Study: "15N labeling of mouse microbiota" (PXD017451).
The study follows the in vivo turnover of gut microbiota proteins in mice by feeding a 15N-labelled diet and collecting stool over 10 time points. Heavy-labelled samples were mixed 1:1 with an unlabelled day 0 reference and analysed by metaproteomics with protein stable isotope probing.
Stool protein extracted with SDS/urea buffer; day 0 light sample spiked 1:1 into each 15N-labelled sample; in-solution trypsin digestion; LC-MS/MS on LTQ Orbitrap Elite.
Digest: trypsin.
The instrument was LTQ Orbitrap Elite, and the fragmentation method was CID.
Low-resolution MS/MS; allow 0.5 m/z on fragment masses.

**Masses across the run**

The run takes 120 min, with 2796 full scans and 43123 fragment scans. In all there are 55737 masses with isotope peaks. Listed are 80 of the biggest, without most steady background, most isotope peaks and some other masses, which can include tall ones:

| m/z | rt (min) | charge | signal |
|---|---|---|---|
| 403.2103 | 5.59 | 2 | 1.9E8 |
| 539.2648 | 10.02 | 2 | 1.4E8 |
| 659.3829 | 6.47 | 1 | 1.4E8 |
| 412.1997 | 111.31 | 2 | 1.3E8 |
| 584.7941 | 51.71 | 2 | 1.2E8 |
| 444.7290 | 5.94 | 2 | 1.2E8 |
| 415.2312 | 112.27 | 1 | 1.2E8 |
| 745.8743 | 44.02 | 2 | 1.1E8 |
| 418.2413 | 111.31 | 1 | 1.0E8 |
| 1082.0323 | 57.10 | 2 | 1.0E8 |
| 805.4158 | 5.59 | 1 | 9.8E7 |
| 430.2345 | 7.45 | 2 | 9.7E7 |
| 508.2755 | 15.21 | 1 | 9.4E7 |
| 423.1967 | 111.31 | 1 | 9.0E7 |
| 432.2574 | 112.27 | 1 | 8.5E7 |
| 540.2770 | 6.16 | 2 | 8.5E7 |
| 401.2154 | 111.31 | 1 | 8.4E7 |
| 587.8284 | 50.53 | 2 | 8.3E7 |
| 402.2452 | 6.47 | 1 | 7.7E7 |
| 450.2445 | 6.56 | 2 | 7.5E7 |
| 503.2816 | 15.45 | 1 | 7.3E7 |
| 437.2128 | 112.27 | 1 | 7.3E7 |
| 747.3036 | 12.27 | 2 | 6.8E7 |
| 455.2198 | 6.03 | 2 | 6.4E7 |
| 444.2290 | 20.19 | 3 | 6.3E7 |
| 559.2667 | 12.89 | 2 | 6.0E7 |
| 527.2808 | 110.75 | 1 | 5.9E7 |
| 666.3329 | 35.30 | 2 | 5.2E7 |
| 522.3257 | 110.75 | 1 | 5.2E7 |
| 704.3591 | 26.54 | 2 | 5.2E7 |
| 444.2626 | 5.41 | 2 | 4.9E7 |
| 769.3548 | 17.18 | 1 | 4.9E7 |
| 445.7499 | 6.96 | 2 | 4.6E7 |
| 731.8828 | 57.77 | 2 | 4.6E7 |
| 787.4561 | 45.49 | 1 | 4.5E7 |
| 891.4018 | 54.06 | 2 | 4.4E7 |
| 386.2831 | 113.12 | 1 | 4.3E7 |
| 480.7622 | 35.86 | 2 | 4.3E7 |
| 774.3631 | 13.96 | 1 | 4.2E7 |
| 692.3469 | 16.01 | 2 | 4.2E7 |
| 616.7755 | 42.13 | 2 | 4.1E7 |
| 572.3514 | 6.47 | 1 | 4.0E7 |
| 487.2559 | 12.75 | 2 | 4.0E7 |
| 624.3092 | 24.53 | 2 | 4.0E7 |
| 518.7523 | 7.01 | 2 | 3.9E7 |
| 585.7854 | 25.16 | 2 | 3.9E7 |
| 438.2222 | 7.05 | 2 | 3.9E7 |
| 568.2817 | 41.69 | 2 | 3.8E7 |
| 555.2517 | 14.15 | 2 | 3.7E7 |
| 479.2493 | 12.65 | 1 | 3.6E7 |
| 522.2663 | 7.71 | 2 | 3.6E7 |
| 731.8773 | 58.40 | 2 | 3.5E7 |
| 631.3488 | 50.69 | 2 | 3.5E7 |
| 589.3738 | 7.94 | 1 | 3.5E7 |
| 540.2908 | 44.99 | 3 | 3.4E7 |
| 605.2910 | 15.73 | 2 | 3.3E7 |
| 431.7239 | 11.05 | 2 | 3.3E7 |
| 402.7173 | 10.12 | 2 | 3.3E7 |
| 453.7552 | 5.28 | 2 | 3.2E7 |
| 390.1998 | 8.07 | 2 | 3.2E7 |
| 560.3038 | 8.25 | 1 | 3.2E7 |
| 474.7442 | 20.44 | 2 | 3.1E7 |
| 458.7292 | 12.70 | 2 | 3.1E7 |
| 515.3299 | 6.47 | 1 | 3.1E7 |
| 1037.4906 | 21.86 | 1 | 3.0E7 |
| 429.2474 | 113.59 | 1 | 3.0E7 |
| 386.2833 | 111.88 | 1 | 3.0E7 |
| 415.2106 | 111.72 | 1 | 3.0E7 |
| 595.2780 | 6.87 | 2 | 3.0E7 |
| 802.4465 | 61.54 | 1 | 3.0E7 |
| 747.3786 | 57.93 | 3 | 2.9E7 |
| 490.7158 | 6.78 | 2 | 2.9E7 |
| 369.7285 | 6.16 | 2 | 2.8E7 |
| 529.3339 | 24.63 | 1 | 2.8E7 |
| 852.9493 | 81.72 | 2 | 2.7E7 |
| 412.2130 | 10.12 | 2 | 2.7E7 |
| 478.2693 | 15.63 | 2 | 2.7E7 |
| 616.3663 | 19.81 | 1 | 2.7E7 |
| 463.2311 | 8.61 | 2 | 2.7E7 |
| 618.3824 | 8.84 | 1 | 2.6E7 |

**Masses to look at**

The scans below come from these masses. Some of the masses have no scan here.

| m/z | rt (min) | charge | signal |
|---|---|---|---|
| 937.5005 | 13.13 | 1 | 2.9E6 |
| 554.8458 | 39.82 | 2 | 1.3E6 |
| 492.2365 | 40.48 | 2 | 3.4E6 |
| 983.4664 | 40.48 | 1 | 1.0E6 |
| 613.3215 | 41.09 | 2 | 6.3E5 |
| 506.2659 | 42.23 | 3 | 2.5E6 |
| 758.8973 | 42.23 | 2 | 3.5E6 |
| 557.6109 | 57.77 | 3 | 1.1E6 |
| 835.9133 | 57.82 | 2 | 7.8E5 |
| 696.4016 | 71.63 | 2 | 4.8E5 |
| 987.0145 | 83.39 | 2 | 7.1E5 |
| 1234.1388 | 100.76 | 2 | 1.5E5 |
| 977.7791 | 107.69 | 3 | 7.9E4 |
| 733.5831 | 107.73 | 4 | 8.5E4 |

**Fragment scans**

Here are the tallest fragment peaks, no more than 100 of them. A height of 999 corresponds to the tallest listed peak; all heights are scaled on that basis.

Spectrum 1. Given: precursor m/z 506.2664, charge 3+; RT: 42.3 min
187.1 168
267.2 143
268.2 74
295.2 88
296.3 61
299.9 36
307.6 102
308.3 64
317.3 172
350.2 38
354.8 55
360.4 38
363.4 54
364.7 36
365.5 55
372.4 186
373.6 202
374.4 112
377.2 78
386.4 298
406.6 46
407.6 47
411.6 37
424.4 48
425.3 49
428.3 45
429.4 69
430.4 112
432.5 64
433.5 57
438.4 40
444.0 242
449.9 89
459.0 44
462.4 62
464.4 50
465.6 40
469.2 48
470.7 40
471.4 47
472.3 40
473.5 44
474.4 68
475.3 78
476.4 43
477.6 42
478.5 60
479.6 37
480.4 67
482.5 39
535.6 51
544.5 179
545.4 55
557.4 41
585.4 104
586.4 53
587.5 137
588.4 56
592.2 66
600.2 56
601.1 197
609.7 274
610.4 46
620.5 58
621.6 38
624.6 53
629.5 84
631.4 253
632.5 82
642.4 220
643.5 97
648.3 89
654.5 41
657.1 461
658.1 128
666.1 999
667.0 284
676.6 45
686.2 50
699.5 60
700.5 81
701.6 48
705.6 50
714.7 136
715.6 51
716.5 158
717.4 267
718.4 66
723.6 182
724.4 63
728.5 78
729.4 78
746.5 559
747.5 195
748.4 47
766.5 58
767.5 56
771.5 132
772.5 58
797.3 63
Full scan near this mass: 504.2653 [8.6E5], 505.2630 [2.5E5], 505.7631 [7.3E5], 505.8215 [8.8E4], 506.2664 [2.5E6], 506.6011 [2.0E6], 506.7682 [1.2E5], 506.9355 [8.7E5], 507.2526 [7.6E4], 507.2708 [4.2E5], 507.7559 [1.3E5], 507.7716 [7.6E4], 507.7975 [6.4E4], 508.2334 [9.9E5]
Peptide: ADLKDVEDSNLGLK - 99%
Peak assignments: 317.3 y3; 430.4 y4; 631.4 y6; 746.5 y7; 609.7 y11(2+); 666.1 y12(2+); 723.6 y13(2+); 187.1 b2; 428.3 b4; 642.4 b6; 771.5 b7; 386.4 b7(2+); 444.0 b8(2+); 629.5 b12(2+); 657.1 y12-H2O(2+); 544.5 y5 or b10(2+); 632.5 y6 isotope; 643.5 b6 isotope; 747.5 y7 isotope; 772.5 b7 isotope

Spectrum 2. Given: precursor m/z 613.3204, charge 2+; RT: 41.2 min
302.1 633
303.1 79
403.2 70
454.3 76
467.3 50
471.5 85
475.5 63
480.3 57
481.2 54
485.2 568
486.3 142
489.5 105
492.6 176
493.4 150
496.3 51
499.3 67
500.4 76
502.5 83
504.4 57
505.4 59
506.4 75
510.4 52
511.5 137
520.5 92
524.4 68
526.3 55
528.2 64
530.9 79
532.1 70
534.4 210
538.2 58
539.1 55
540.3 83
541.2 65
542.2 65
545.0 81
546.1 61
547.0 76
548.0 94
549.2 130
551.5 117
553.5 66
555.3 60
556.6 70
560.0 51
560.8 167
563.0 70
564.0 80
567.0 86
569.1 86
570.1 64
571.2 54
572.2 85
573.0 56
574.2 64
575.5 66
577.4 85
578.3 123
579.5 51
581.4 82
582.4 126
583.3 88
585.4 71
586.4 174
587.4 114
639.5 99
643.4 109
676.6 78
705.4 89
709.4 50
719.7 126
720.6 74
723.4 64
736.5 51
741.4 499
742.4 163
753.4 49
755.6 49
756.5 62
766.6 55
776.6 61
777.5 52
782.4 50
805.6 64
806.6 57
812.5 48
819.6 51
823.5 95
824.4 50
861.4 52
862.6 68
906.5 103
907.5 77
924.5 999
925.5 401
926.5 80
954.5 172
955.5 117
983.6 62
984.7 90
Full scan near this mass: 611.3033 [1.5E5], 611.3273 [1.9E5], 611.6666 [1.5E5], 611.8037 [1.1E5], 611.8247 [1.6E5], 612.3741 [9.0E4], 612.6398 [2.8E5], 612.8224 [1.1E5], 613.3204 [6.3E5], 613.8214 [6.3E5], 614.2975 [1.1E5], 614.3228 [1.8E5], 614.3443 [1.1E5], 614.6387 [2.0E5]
Peptide: TGIGRPGPSTPW - 99%
Peak assignments: 302.1 y2; 403.2 y3; 741.4 y7; 954.5 y9; 534.4 y10(2+); 485.2 b5; 582.4 b6; 639.5 b7; 736.5 b8; 823.5 b9; 924.5 b10; 723.4 y7-H2O; 467.3 b5-H2O; 805.6 b9-H2O; 906.5 b10-H2O; 486.3 b5 isotope; 742.4 y7 isotope; 824.4 b9 isotope; 925.5 b10 isotope; 955.5 y9 isotope

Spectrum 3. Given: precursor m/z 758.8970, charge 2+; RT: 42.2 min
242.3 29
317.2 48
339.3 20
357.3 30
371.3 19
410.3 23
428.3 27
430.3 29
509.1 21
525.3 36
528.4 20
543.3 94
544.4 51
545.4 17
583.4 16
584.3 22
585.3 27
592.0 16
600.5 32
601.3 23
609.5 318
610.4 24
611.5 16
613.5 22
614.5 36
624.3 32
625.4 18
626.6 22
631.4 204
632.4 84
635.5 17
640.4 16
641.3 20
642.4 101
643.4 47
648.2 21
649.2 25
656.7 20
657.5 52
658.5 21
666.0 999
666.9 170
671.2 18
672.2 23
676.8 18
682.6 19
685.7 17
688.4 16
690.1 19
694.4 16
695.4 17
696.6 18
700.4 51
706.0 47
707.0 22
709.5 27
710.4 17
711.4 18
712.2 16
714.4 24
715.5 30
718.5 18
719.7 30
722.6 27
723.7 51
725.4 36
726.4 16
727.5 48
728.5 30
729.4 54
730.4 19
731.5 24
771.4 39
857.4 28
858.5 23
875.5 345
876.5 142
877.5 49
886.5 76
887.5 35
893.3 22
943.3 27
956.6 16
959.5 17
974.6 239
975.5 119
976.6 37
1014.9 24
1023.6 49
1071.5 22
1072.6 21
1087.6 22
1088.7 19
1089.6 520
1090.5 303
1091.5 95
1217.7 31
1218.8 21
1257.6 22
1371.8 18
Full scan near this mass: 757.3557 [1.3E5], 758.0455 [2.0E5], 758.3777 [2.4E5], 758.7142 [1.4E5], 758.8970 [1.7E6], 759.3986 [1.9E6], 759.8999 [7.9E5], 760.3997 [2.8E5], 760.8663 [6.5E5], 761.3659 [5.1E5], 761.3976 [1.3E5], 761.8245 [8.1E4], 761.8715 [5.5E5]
Same neutral mass as scan 1, at another charge and at about the same time. The peaks in common include that scan's b4, b6, b7, y3, y4, y6, y11(2+) and y12(2+).
Peptide: ADLKDVEDSNLGLK - 99%
Peak assignments: 317.2 y3; 430.3 y4; 631.4 y6; 875.5 y8; 974.6 y9; 1089.6 y10; 1217.7 y11; 609.5 y11(2+); 666.0 y12(2+); 428.3 b4; 543.3 b5; 642.4 b6; 771.4 b7; 886.5 b8; 1087.6 b10; 1257.6 b12; 242.3 y2-H2O; 729.4 y7-NH3; 857.4 y8-H2O; 1071.5 y10-H2O; 410.3 b4-H2O; 525.3 b5-H2O; 624.3 b6-H2O; 632.4 y6 isotope; 643.4 b6 isotope; 730.4 y7-NH3 isotope; 876.5 y8 isotope; 887.5 b8 isotope; 975.5 y9 isotope; 1088.7 b10 isotope; 1090.5 y10 isotope; 1218.8 y11 isotope

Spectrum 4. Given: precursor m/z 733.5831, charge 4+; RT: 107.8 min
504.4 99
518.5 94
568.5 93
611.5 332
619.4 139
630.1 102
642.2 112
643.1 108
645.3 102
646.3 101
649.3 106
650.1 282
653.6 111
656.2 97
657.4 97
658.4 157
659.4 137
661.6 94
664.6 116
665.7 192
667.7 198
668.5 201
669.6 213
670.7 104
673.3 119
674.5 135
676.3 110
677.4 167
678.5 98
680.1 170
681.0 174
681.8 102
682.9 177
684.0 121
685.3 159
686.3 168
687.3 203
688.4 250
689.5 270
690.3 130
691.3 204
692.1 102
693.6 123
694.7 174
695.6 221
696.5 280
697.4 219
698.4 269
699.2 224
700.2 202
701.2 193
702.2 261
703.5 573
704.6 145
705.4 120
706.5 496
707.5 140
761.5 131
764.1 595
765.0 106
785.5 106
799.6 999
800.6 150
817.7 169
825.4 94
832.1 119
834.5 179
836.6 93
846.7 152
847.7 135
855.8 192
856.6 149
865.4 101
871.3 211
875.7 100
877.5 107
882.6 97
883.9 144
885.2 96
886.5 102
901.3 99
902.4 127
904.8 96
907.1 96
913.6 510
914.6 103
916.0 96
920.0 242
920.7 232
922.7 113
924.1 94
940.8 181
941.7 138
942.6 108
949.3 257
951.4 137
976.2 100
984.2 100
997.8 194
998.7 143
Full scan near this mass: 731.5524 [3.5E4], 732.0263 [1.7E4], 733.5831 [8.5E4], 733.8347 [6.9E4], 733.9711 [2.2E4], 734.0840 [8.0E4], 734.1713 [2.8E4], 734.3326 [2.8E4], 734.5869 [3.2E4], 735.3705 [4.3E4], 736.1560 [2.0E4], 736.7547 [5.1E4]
Peptide: N[+0.9840]GEEFSKELADLADLYVC[+57.0215]DAFGSSHR - 70%
Peak assignments: 761.5 y7; 706.5 y12(2+); 764.1 y13(2+); 799.6 y14(2+); 913.6 y16(2+); 611.5 b11(2+); 703.5 b13(2+)

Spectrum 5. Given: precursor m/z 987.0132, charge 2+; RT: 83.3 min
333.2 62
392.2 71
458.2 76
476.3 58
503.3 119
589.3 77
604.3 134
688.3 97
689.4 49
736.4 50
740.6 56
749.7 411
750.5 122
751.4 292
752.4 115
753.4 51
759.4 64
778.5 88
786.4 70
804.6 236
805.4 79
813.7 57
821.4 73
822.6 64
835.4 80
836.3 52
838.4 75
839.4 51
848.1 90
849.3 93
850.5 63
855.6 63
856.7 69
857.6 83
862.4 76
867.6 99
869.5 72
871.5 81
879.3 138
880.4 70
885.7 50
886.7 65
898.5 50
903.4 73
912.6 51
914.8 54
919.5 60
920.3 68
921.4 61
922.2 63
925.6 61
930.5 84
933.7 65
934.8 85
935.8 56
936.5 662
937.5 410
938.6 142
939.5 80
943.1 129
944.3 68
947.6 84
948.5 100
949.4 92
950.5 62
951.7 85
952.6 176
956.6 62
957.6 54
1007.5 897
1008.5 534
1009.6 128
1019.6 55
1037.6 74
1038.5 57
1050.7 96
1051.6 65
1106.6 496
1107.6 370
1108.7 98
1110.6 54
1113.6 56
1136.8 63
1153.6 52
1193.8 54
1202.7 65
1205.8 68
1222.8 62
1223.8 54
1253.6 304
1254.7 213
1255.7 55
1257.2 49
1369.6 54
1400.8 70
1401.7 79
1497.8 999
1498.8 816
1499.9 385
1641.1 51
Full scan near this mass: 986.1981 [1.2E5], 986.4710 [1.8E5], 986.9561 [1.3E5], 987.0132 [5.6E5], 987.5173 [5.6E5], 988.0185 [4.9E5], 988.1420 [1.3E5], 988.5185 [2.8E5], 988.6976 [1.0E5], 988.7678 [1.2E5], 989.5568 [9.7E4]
Peptide: FLSQPFFVAGQFTGLEGK - 99%
Peak assignments: 333.2 y3; 503.3 y5; 604.3 y6; 751.4 y7; 879.3 y8; 936.5 y9; 1007.5 y10; 1106.6 y11; 1253.6 y12; 1400.8 y13; 1497.8 y14; 749.7 y14(2+); 476.3 b4; 867.6 b7; 1037.6 b9; 1222.8 b11; 1369.6 b12; 862.4 y8-NH3; 919.5 y9-NH3; 804.6 y15-H2O(2+); 848.1 y16-H2O(2+); 458.2 b4-H2O; 849.3 b7-H2O; 948.5 b8-H2O; 1019.6 b9-H2O; 752.4 y7 isotope; 880.4 y8 isotope; 937.5 y9 isotope; 1008.5 y10 isotope; 1038.5 b9 isotope; 1107.6 y11 isotope; 1223.8 b11 isotope; 1254.7 y12 isotope; 1498.8 y14 isotope

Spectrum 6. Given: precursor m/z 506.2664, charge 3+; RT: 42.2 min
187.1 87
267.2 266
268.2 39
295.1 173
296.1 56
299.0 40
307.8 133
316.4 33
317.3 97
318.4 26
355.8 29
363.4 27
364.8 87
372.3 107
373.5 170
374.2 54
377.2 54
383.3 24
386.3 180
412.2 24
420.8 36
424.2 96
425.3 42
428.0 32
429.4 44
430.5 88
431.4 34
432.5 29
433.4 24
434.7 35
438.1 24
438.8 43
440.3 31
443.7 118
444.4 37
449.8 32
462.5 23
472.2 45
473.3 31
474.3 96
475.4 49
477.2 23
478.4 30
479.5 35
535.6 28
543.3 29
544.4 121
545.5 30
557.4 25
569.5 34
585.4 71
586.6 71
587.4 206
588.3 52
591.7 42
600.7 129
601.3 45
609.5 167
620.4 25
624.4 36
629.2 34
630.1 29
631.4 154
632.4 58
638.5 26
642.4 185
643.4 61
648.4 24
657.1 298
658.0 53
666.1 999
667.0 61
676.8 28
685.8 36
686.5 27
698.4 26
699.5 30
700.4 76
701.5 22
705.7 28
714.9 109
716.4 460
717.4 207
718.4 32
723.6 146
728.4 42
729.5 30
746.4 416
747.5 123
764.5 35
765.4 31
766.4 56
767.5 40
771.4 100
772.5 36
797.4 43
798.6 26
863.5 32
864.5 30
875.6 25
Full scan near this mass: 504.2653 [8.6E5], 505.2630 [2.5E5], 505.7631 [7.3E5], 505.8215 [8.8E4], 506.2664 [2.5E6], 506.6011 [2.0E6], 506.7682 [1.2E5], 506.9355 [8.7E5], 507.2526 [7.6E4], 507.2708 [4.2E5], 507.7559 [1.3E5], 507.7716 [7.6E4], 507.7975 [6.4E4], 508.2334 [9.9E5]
Same precursor as scan 1 and at about the same time. Shared peaks include scan 1's b8(2+), y3, y4, y6, y7, y11(2+), y12(2+) and y13(2+).
Peptide: ADLKDVEDSNLGLK - 99%
Peak assignments: 317.3 y3; 430.5 y4; 544.4 y5; 631.4 y6; 746.4 y7; 875.6 y8; 609.5 y11(2+); 666.1 y12(2+); 723.6 y13(2+); 187.1 b2; 543.3 b5; 642.4 b6; 771.4 b7; 386.3 b7(2+); 443.7 b8(2+); 364.8 y7-H2O(2+); 657.1 y12-H2O(2+); 624.4 b6-H2O; 431.4 y4 isotope; 632.4 y6 isotope; 643.4 b6 isotope; 747.5 y7 isotope; 772.5 b7 isotope

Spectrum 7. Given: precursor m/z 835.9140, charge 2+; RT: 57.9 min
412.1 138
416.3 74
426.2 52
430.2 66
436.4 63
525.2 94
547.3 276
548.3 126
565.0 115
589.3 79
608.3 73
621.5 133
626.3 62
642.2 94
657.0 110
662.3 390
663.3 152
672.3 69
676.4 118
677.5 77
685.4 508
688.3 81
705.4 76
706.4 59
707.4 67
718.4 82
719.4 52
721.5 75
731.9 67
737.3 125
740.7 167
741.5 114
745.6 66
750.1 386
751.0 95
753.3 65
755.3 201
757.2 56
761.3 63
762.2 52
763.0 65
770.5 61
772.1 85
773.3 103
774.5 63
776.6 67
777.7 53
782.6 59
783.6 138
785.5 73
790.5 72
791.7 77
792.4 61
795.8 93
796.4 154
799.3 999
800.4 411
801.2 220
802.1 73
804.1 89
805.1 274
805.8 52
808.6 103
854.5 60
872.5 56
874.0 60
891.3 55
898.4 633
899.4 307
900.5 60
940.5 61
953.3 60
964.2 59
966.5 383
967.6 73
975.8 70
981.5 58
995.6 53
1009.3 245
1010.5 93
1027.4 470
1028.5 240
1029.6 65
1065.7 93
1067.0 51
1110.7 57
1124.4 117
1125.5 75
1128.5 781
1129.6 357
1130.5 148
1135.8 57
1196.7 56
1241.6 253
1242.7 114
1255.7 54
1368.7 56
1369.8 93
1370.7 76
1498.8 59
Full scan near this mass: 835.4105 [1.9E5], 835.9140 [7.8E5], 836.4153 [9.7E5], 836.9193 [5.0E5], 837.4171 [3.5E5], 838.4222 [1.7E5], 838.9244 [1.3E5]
Peptide: TAEGALTEVHDMLQR - 99%
Peak assignments: 416.3 y3; 547.3 y4; 662.3 y5; 799.3 y6; 898.4 y7; 1027.4 y8; 1128.5 y9; 565.0 y9(2+); 1241.6 y10; 621.5 y10(2+); 657.0 y11(2+); 685.4 y12(2+); 1498.8 y13; 750.1 y13(2+); 430.2 b5; 773.3 b8; 872.5 b9; 1124.4 b11; 1255.7 b12; 1368.7 b13; 412.1 b5-H2O; 525.2 b6-H2O; 626.3 b7-H2O; 755.3 b8-H2O; 854.5 b9-H2O; 981.5 a10; 548.3 y4 isotope; 663.3 y5 isotope; 774.5 b8 isotope; 800.4 y6 isotope; 899.4 y7 isotope; 1028.5 y8 isotope; 1125.5 b11 isotope; 1129.6 y9 isotope; 1242.7 y10 isotope

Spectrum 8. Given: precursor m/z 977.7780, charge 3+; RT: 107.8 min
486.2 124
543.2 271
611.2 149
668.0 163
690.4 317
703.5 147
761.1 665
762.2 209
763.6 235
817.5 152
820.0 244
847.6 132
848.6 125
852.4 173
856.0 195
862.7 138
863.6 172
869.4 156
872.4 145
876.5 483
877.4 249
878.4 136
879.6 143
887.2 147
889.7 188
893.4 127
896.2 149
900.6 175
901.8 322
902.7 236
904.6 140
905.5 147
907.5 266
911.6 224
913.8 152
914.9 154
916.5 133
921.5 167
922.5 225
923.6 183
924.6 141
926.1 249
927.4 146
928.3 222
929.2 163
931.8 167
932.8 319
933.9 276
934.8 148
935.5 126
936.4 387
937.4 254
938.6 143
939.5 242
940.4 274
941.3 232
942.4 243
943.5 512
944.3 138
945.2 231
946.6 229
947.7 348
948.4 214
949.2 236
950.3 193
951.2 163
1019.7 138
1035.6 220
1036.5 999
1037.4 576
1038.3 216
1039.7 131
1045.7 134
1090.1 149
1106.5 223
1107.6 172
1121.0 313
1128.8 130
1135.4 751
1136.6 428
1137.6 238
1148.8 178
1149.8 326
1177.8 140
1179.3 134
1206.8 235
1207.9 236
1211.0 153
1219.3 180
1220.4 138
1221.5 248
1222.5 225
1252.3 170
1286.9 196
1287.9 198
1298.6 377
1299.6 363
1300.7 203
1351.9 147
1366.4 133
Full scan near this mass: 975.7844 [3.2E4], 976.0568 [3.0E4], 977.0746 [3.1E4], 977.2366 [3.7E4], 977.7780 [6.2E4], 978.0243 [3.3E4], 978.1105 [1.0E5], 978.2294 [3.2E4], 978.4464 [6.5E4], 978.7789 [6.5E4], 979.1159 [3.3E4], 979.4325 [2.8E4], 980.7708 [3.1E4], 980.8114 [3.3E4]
Peptide: N[+0.9840]GEEFSKELADLADLYVC[+57.0215]DAFGSSHR - 90%
Peak assignments: 486.2 y4; 543.2 y5; 690.4 y6; 876.5 y8; 1036.5 y9; 1135.4 y10; 1298.6 y11; 856.0 y15(2+); 949.2 y17(2+); 1177.8 y21(2+); 922.5 b8; 1035.6 b9; 1106.5 b10; 1221.5 b11; 668.0 b12(2+); 703.5 b13(2+); 817.5 b15(2+); 761.1 b14(2+) or y7; 877.4 y8 isotope; 1037.4 y9 isotope; 1107.6 b10 isotope; 1136.6 y10 isotope; 1222.5 b11 isotope; 1299.6 y11 isotope

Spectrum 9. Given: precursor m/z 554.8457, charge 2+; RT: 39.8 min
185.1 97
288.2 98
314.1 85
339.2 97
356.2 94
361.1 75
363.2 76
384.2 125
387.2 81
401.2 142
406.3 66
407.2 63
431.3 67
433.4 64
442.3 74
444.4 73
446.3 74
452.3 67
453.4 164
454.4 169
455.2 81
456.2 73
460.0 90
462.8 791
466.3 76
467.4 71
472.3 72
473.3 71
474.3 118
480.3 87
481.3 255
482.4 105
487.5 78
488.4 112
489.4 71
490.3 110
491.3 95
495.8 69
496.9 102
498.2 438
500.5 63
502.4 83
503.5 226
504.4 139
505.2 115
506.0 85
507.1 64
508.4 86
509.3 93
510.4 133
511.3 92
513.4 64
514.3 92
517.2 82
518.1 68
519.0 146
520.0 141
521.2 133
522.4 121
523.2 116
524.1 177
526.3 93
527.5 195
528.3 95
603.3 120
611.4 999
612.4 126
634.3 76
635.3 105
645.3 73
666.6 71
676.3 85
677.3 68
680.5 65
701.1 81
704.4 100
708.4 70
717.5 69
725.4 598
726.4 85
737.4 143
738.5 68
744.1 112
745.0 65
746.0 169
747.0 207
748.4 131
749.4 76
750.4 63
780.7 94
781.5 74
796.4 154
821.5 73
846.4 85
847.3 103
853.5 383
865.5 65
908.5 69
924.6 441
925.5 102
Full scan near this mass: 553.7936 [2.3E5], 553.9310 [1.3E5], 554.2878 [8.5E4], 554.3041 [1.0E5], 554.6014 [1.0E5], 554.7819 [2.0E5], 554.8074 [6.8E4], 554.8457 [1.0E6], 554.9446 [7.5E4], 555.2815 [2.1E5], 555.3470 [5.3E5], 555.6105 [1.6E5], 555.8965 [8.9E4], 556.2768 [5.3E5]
Peptide: LAAGANPIILR - 99%
Peak assignments: 288.2 y2; 401.2 y3; 514.3 y4; 611.4 y5; 725.4 y6; 363.2 y6(2+); 796.4 y7; 853.5 y8; 924.6 y9; 462.8 y9(2+); 185.1 b2; 384.2 b5; 498.2 b6; 821.5 b9; 481.3 b6-NH3; 482.4 b6-NH3 isotope; 612.4 y5 isotope; 726.4 y6 isotope; 925.5 y9 isotope

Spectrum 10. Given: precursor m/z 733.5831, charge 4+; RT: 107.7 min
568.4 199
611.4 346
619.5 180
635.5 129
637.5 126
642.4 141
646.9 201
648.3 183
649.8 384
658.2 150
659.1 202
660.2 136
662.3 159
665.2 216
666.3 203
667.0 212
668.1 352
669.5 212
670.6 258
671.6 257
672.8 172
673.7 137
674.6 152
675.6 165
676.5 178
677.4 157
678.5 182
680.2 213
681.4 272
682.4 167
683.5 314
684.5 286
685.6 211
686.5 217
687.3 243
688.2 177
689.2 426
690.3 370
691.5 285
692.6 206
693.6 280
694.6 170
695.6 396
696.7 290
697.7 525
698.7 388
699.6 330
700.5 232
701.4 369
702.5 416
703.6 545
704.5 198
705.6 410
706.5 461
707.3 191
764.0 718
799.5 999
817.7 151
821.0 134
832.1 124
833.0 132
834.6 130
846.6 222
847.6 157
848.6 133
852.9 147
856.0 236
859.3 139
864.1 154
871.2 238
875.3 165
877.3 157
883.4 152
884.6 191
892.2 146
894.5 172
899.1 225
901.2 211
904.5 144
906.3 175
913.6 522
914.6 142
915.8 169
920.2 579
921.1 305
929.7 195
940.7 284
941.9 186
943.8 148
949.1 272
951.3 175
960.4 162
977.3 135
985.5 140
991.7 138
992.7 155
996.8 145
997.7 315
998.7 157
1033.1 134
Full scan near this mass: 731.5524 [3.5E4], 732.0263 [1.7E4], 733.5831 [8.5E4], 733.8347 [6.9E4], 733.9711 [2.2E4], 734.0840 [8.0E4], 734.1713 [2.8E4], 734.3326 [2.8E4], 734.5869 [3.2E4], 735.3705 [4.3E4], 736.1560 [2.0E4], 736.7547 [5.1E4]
Peptide: N[+0.9840]GEEFSKELADLADLYVC[+57.0215]DAFGSSHR - 90%
Peak assignments: 764.0 y13(2+); 799.5 y14(2+); 913.6 y16(2+); 665.2 b6; 611.4 b11(2+); 668.1 b12(2+); 703.6 b13(2+); 899.1 b16(2+)

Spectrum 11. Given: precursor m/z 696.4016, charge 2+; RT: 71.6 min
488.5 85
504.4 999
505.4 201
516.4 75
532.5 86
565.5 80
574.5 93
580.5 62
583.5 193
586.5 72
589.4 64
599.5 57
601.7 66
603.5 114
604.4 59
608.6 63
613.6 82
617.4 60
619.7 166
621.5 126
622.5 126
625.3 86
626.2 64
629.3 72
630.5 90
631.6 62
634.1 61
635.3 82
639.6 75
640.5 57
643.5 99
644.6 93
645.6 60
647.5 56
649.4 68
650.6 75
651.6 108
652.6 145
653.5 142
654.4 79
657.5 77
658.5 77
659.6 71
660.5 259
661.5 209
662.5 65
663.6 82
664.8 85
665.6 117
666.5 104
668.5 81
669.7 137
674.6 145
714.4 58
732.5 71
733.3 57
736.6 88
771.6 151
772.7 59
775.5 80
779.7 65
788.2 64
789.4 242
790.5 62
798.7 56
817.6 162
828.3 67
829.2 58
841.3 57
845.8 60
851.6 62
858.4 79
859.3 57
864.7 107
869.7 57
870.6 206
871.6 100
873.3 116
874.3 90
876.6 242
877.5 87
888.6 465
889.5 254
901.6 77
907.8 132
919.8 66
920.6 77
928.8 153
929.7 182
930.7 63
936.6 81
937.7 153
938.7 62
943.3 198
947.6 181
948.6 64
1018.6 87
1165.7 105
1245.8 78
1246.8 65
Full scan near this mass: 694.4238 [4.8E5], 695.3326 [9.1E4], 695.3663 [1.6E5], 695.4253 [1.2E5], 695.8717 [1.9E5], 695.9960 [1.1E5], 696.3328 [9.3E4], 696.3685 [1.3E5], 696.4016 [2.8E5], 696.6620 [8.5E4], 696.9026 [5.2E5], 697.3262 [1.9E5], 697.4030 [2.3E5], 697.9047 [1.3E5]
Peptide: ILFAASEGVPFIK - 99%
Peak assignments: 504.4 y4; 603.5 y5; 660.5 y6; 876.6 y8; 947.6 y9; 1018.6 y10; 1165.7 y11; 583.5 y11(2+); 516.4 b5; 732.5 b7; 888.6 b9; 1245.8 b12; 714.4 b7-H2O; 870.6 b9-H2O; 488.5 a5; 789.4 b8 or y7; 505.4 y4 isotope; 604.4 y5 isotope; 871.6 b9-H2O isotope; 877.5 y8 isotope; 889.5 b9 isotope; 948.6 y9 isotope; 1246.8 b12 isotope

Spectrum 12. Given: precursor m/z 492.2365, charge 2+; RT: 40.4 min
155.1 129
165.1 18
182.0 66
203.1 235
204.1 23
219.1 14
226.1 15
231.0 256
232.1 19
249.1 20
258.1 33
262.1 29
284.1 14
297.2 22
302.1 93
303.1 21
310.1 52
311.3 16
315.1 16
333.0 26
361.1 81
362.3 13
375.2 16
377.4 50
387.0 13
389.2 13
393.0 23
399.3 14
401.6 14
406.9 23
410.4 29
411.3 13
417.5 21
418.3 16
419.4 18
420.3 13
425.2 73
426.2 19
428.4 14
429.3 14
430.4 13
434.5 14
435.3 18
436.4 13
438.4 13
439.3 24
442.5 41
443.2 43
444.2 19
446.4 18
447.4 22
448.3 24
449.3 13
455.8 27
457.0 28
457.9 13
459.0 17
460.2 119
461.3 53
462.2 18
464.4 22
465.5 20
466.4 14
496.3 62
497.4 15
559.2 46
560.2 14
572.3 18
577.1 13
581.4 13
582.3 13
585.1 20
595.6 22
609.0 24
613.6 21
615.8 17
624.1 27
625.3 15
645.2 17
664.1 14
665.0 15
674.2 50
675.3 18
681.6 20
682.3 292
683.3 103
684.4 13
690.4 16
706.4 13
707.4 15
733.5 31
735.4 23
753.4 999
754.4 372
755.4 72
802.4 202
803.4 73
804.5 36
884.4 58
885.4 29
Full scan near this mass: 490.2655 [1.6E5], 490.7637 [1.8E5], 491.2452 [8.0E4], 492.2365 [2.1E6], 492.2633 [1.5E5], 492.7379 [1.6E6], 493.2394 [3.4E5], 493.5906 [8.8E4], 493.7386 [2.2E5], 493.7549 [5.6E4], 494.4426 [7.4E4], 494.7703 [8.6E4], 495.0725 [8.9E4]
Peptide: VMAWADKY - 99%
Peak assignments: 182.0 y1; 310.1 y2; 425.2 y3; 496.3 y4; 682.3 y5; 753.4 y6; 884.4 y7; 231.0 b2; 302.1 b3; 559.2 b5; 674.2 b6; 802.4 b7; 735.4 y6-H2O; 203.1 a2; 460.2 a4; 426.2 y3 isotope; 497.4 y4 isotope; 560.2 b5 isotope; 675.3 b6 isotope; 683.3 y5 isotope; 754.4 y6 isotope; 803.4 b7 isotope; 885.4 y7 isotope

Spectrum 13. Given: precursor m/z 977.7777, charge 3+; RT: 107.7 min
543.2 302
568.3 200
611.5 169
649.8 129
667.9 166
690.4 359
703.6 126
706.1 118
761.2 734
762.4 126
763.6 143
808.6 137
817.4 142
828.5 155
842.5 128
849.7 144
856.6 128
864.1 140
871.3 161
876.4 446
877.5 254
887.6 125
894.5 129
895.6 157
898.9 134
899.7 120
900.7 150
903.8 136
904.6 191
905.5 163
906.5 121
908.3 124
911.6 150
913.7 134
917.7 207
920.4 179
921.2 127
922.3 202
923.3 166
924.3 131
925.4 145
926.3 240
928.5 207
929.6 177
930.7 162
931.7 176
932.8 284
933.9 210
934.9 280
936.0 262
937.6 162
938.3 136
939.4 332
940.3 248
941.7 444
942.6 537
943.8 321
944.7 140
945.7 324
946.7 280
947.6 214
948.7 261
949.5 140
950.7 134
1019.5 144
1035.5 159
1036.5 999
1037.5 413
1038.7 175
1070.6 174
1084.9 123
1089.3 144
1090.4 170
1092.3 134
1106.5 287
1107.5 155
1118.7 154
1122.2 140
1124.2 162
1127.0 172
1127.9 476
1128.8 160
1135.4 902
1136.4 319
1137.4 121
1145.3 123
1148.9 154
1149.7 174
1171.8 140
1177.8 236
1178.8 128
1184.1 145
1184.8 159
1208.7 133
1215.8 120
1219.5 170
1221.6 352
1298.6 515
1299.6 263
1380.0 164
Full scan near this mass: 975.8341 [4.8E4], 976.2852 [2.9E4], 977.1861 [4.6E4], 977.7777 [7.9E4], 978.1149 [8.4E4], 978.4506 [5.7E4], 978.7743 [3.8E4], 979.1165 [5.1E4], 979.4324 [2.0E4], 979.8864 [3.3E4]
The same precursor as scan 8 and at about the same time. The peaks in common include scan 8's b13(2+), y5, y6, y8, y9, y10, y11 and y21(2+).
Peptide: N[+0.9840]GEEFSKELADLADLYVC[+57.0215]DAFGSSHR - 95%
Peak assignments: 543.2 y5; 690.4 y6; 876.4 y8; 1036.5 y9; 1135.4 y10; 1298.6 y11; 913.7 y16(2+); 1177.8 y21(2+); 922.3 b8; 1035.5 b9; 1106.5 b10; 1221.6 b11; 611.5 b11(2+); 703.6 b13(2+); 948.7 b17(2+); 761.2 y7 or b14(2+); 939.4 y25(3+) or b17-H2O(2+); 877.5 y8 isotope; 1037.5 y9 isotope; 1107.5 b10 isotope; 1136.4 y10 isotope; 1299.6 y11 isotope

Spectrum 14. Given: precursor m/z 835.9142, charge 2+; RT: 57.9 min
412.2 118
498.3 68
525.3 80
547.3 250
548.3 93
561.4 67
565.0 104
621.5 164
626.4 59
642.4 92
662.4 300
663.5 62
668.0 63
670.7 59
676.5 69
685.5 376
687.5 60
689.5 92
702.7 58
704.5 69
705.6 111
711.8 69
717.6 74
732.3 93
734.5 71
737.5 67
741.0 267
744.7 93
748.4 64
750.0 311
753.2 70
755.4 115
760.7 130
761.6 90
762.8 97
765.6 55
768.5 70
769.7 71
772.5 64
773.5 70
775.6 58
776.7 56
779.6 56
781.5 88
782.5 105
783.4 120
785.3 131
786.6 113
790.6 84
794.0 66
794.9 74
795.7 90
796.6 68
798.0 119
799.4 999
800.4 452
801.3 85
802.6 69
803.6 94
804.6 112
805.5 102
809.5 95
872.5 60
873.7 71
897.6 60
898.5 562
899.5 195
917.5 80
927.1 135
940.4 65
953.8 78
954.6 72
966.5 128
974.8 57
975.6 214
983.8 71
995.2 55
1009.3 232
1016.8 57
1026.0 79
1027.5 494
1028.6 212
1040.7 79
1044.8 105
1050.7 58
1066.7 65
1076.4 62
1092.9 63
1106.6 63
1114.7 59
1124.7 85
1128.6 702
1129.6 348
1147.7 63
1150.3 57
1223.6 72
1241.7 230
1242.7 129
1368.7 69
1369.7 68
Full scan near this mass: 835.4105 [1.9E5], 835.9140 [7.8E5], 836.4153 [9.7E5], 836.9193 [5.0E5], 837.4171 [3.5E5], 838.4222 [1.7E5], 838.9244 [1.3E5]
Same precursor as scan 7 and at about the same time. Shared peaks include that scan's y7, y8, y9, y9(2+), y10, y10(2+), y12(2+) and y13(2+).
Peptide: TAEGALTEVHDMLQR - 99%
Peak assignments: 547.3 y4; 662.4 y5; 799.4 y6; 898.5 y7; 1027.5 y8; 1128.6 y9; 565.0 y9(2+); 1241.7 y10; 621.5 y10(2+); 685.5 y12(2+); 750.0 y13(2+); 773.5 b8; 872.5 b9; 1124.7 b11; 1368.7 b13; 781.5 y6-H2O; 782.5 y6-NH3; 1223.6 y10-H2O; 412.2 b5-H2O; 525.3 b6-H2O; 626.4 b7-H2O; 755.4 b8-H2O; 1106.6 b11-H2O; 548.3 y4 isotope; 663.5 y5 isotope; 800.4 y6 isotope; 899.5 y7 isotope; 1028.6 y8 isotope; 1129.6 y9 isotope; 1242.7 y10 isotope

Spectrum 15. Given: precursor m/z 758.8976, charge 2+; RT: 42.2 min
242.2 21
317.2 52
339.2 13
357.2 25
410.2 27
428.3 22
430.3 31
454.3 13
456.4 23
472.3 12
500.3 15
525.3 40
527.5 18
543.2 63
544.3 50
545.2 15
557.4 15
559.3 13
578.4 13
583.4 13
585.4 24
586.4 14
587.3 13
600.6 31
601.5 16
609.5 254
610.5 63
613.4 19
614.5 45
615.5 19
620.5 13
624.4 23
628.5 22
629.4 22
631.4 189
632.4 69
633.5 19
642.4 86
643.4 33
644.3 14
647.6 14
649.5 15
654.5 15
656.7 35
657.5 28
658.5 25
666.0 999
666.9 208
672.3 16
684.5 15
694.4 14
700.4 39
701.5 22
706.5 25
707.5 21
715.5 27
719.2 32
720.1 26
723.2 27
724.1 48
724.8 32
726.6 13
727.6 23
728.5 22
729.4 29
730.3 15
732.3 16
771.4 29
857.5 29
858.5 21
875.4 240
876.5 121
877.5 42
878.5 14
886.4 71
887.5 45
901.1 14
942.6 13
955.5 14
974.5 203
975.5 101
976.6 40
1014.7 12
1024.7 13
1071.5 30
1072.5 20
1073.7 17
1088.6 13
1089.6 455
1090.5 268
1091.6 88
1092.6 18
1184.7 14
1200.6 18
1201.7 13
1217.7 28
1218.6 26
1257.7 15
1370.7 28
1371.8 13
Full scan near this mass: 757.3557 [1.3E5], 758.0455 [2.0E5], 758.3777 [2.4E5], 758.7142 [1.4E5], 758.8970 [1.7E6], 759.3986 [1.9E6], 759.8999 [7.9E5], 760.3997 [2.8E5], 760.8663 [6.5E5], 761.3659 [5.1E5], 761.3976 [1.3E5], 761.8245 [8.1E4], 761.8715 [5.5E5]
Same precursor as scan 3 and at about the same time. Shared peaks include that scan's y4, y6, y8, y9, y10, y11, y11(2+) and y12(2+).
Peptide: ADLKDVEDSNLGLK - 99%
Peak assignments: 317.2 y3; 430.3 y4; 631.4 y6; 875.4 y8; 974.5 y9; 1089.6 y10; 1217.7 y11; 609.5 y11(2+); 666.0 y12(2+); 428.3 b4; 543.2 b5; 642.4 b6; 771.4 b7; 886.4 b8; 1370.7 b13; 242.2 y2-H2O; 729.4 y7-NH3; 1071.5 y10-H2O; 410.2 b4-H2O; 525.3 b5-H2O; 624.4 b6-H2O; 632.4 y6 isotope; 643.4 b6 isotope; 730.3 y7-NH3 isotope; 876.5 y8 isotope; 887.5 b8 isotope; 975.5 y9 isotope; 1090.5 y10 isotope; 1218.6 y11 isotope; 1371.8 b13 isotope

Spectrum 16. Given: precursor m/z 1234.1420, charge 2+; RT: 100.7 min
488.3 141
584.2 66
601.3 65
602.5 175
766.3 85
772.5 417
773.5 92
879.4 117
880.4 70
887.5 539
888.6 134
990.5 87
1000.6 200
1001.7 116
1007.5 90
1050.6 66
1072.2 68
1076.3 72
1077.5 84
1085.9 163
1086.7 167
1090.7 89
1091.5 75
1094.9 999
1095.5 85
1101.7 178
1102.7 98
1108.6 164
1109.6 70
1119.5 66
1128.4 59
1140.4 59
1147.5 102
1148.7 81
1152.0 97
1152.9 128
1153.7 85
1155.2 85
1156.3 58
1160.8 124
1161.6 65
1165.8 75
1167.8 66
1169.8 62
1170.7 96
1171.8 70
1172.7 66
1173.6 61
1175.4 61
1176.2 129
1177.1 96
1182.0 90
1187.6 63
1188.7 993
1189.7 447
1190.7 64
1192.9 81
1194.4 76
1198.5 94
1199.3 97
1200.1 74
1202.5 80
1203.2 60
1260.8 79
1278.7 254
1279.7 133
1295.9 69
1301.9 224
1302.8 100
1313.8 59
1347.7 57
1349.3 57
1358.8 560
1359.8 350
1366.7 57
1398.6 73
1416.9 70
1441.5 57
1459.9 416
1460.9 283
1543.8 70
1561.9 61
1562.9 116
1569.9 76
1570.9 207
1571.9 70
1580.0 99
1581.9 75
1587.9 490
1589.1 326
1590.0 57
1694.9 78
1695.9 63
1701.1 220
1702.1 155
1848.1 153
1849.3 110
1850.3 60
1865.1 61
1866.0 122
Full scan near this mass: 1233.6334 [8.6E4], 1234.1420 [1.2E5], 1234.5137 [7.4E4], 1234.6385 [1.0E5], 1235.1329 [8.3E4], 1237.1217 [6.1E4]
Peptide: N[+0.9840]YPNEFIQTGISTIDGLNTLVR via the M+1 peak - 50%; alternatively NYPN[+0.9840]EFIQTGISTIDGLNTLVR via the M+1 peak - 40%
Peak assignments for the first candidate: 488.3 y4; 602.5 y5; 772.5 y7; 887.5 y8; 1000.6 y9; 1101.7 y10; 1188.7 y11; 1301.9 y12; 1358.8 y13; 1459.9 y14; 1587.9 y15; 1701.1 y16; 1848.1 y17; 1094.9 y20(2+); 1176.2 y21(2+); 766.3 b6; 879.4 b7; 1007.5 b8; 1108.6 b9; 1278.7 b11; 1580.0 b14; 1694.9 b15; 1865.1 b17; 1170.7 y11-H2O; 1569.9 y15-H2O; 1570.9 y15-NH3; 601.3 b5-H2O; 990.5 b8-NH3; 1090.7 b9-H2O; 1147.5 b10-H2O; 1260.8 b11-H2O; 1347.7 b12-H2O; 1561.9 b14-H2O; 1562.9 b14-NH3; 773.5 y7 isotope; 880.4 b7 isotope; 888.6 y8 isotope; 1001.7 y9 isotope; 1102.7 y10 isotope; 1109.6 b9 isotope; 1189.7 y11 isotope; 1279.7 b11 isotope; 1302.8 y12 isotope; 1359.8 y13 isotope; 1460.9 y14 isotope; 1571.9 y15-NH3 isotope; 1589.1 y15 isotope; 1695.9 b15 isotope; 1702.1 y16 isotope; 1849.3 y17 isotope

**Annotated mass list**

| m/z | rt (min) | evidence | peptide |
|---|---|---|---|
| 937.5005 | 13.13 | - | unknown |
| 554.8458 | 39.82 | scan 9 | LAAGANPIILR |
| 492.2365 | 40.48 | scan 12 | VMAWADKY |
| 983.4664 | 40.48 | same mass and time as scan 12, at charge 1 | VMAWADKY |
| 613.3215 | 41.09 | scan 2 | TGIGRPGPSTPW |
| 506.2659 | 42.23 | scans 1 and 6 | ADLKDVEDSNLGLK |
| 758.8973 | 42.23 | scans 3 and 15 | ADLKDVEDSNLGLK |
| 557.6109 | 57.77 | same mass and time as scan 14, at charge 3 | TAEGALTEVHDMLQR |
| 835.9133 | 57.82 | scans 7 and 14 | TAEGALTEVHDMLQR |
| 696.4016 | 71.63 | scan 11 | ILFAASEGVPFIK |
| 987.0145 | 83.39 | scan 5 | FLSQPFFVAGQFTGLEGK |
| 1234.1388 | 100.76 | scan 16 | N[+0.9840]YPNEFIQTGISTIDGLNTLVR via the M+1 peak (uncertain) |
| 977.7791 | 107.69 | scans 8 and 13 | N[+0.9840]GEEFSKELADLADLYVC[+57.0215]DAFGSSHR |
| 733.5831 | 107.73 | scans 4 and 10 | N[+0.9840]GEEFSKELADLADLYVC[+57.0215]DAFGSSHR |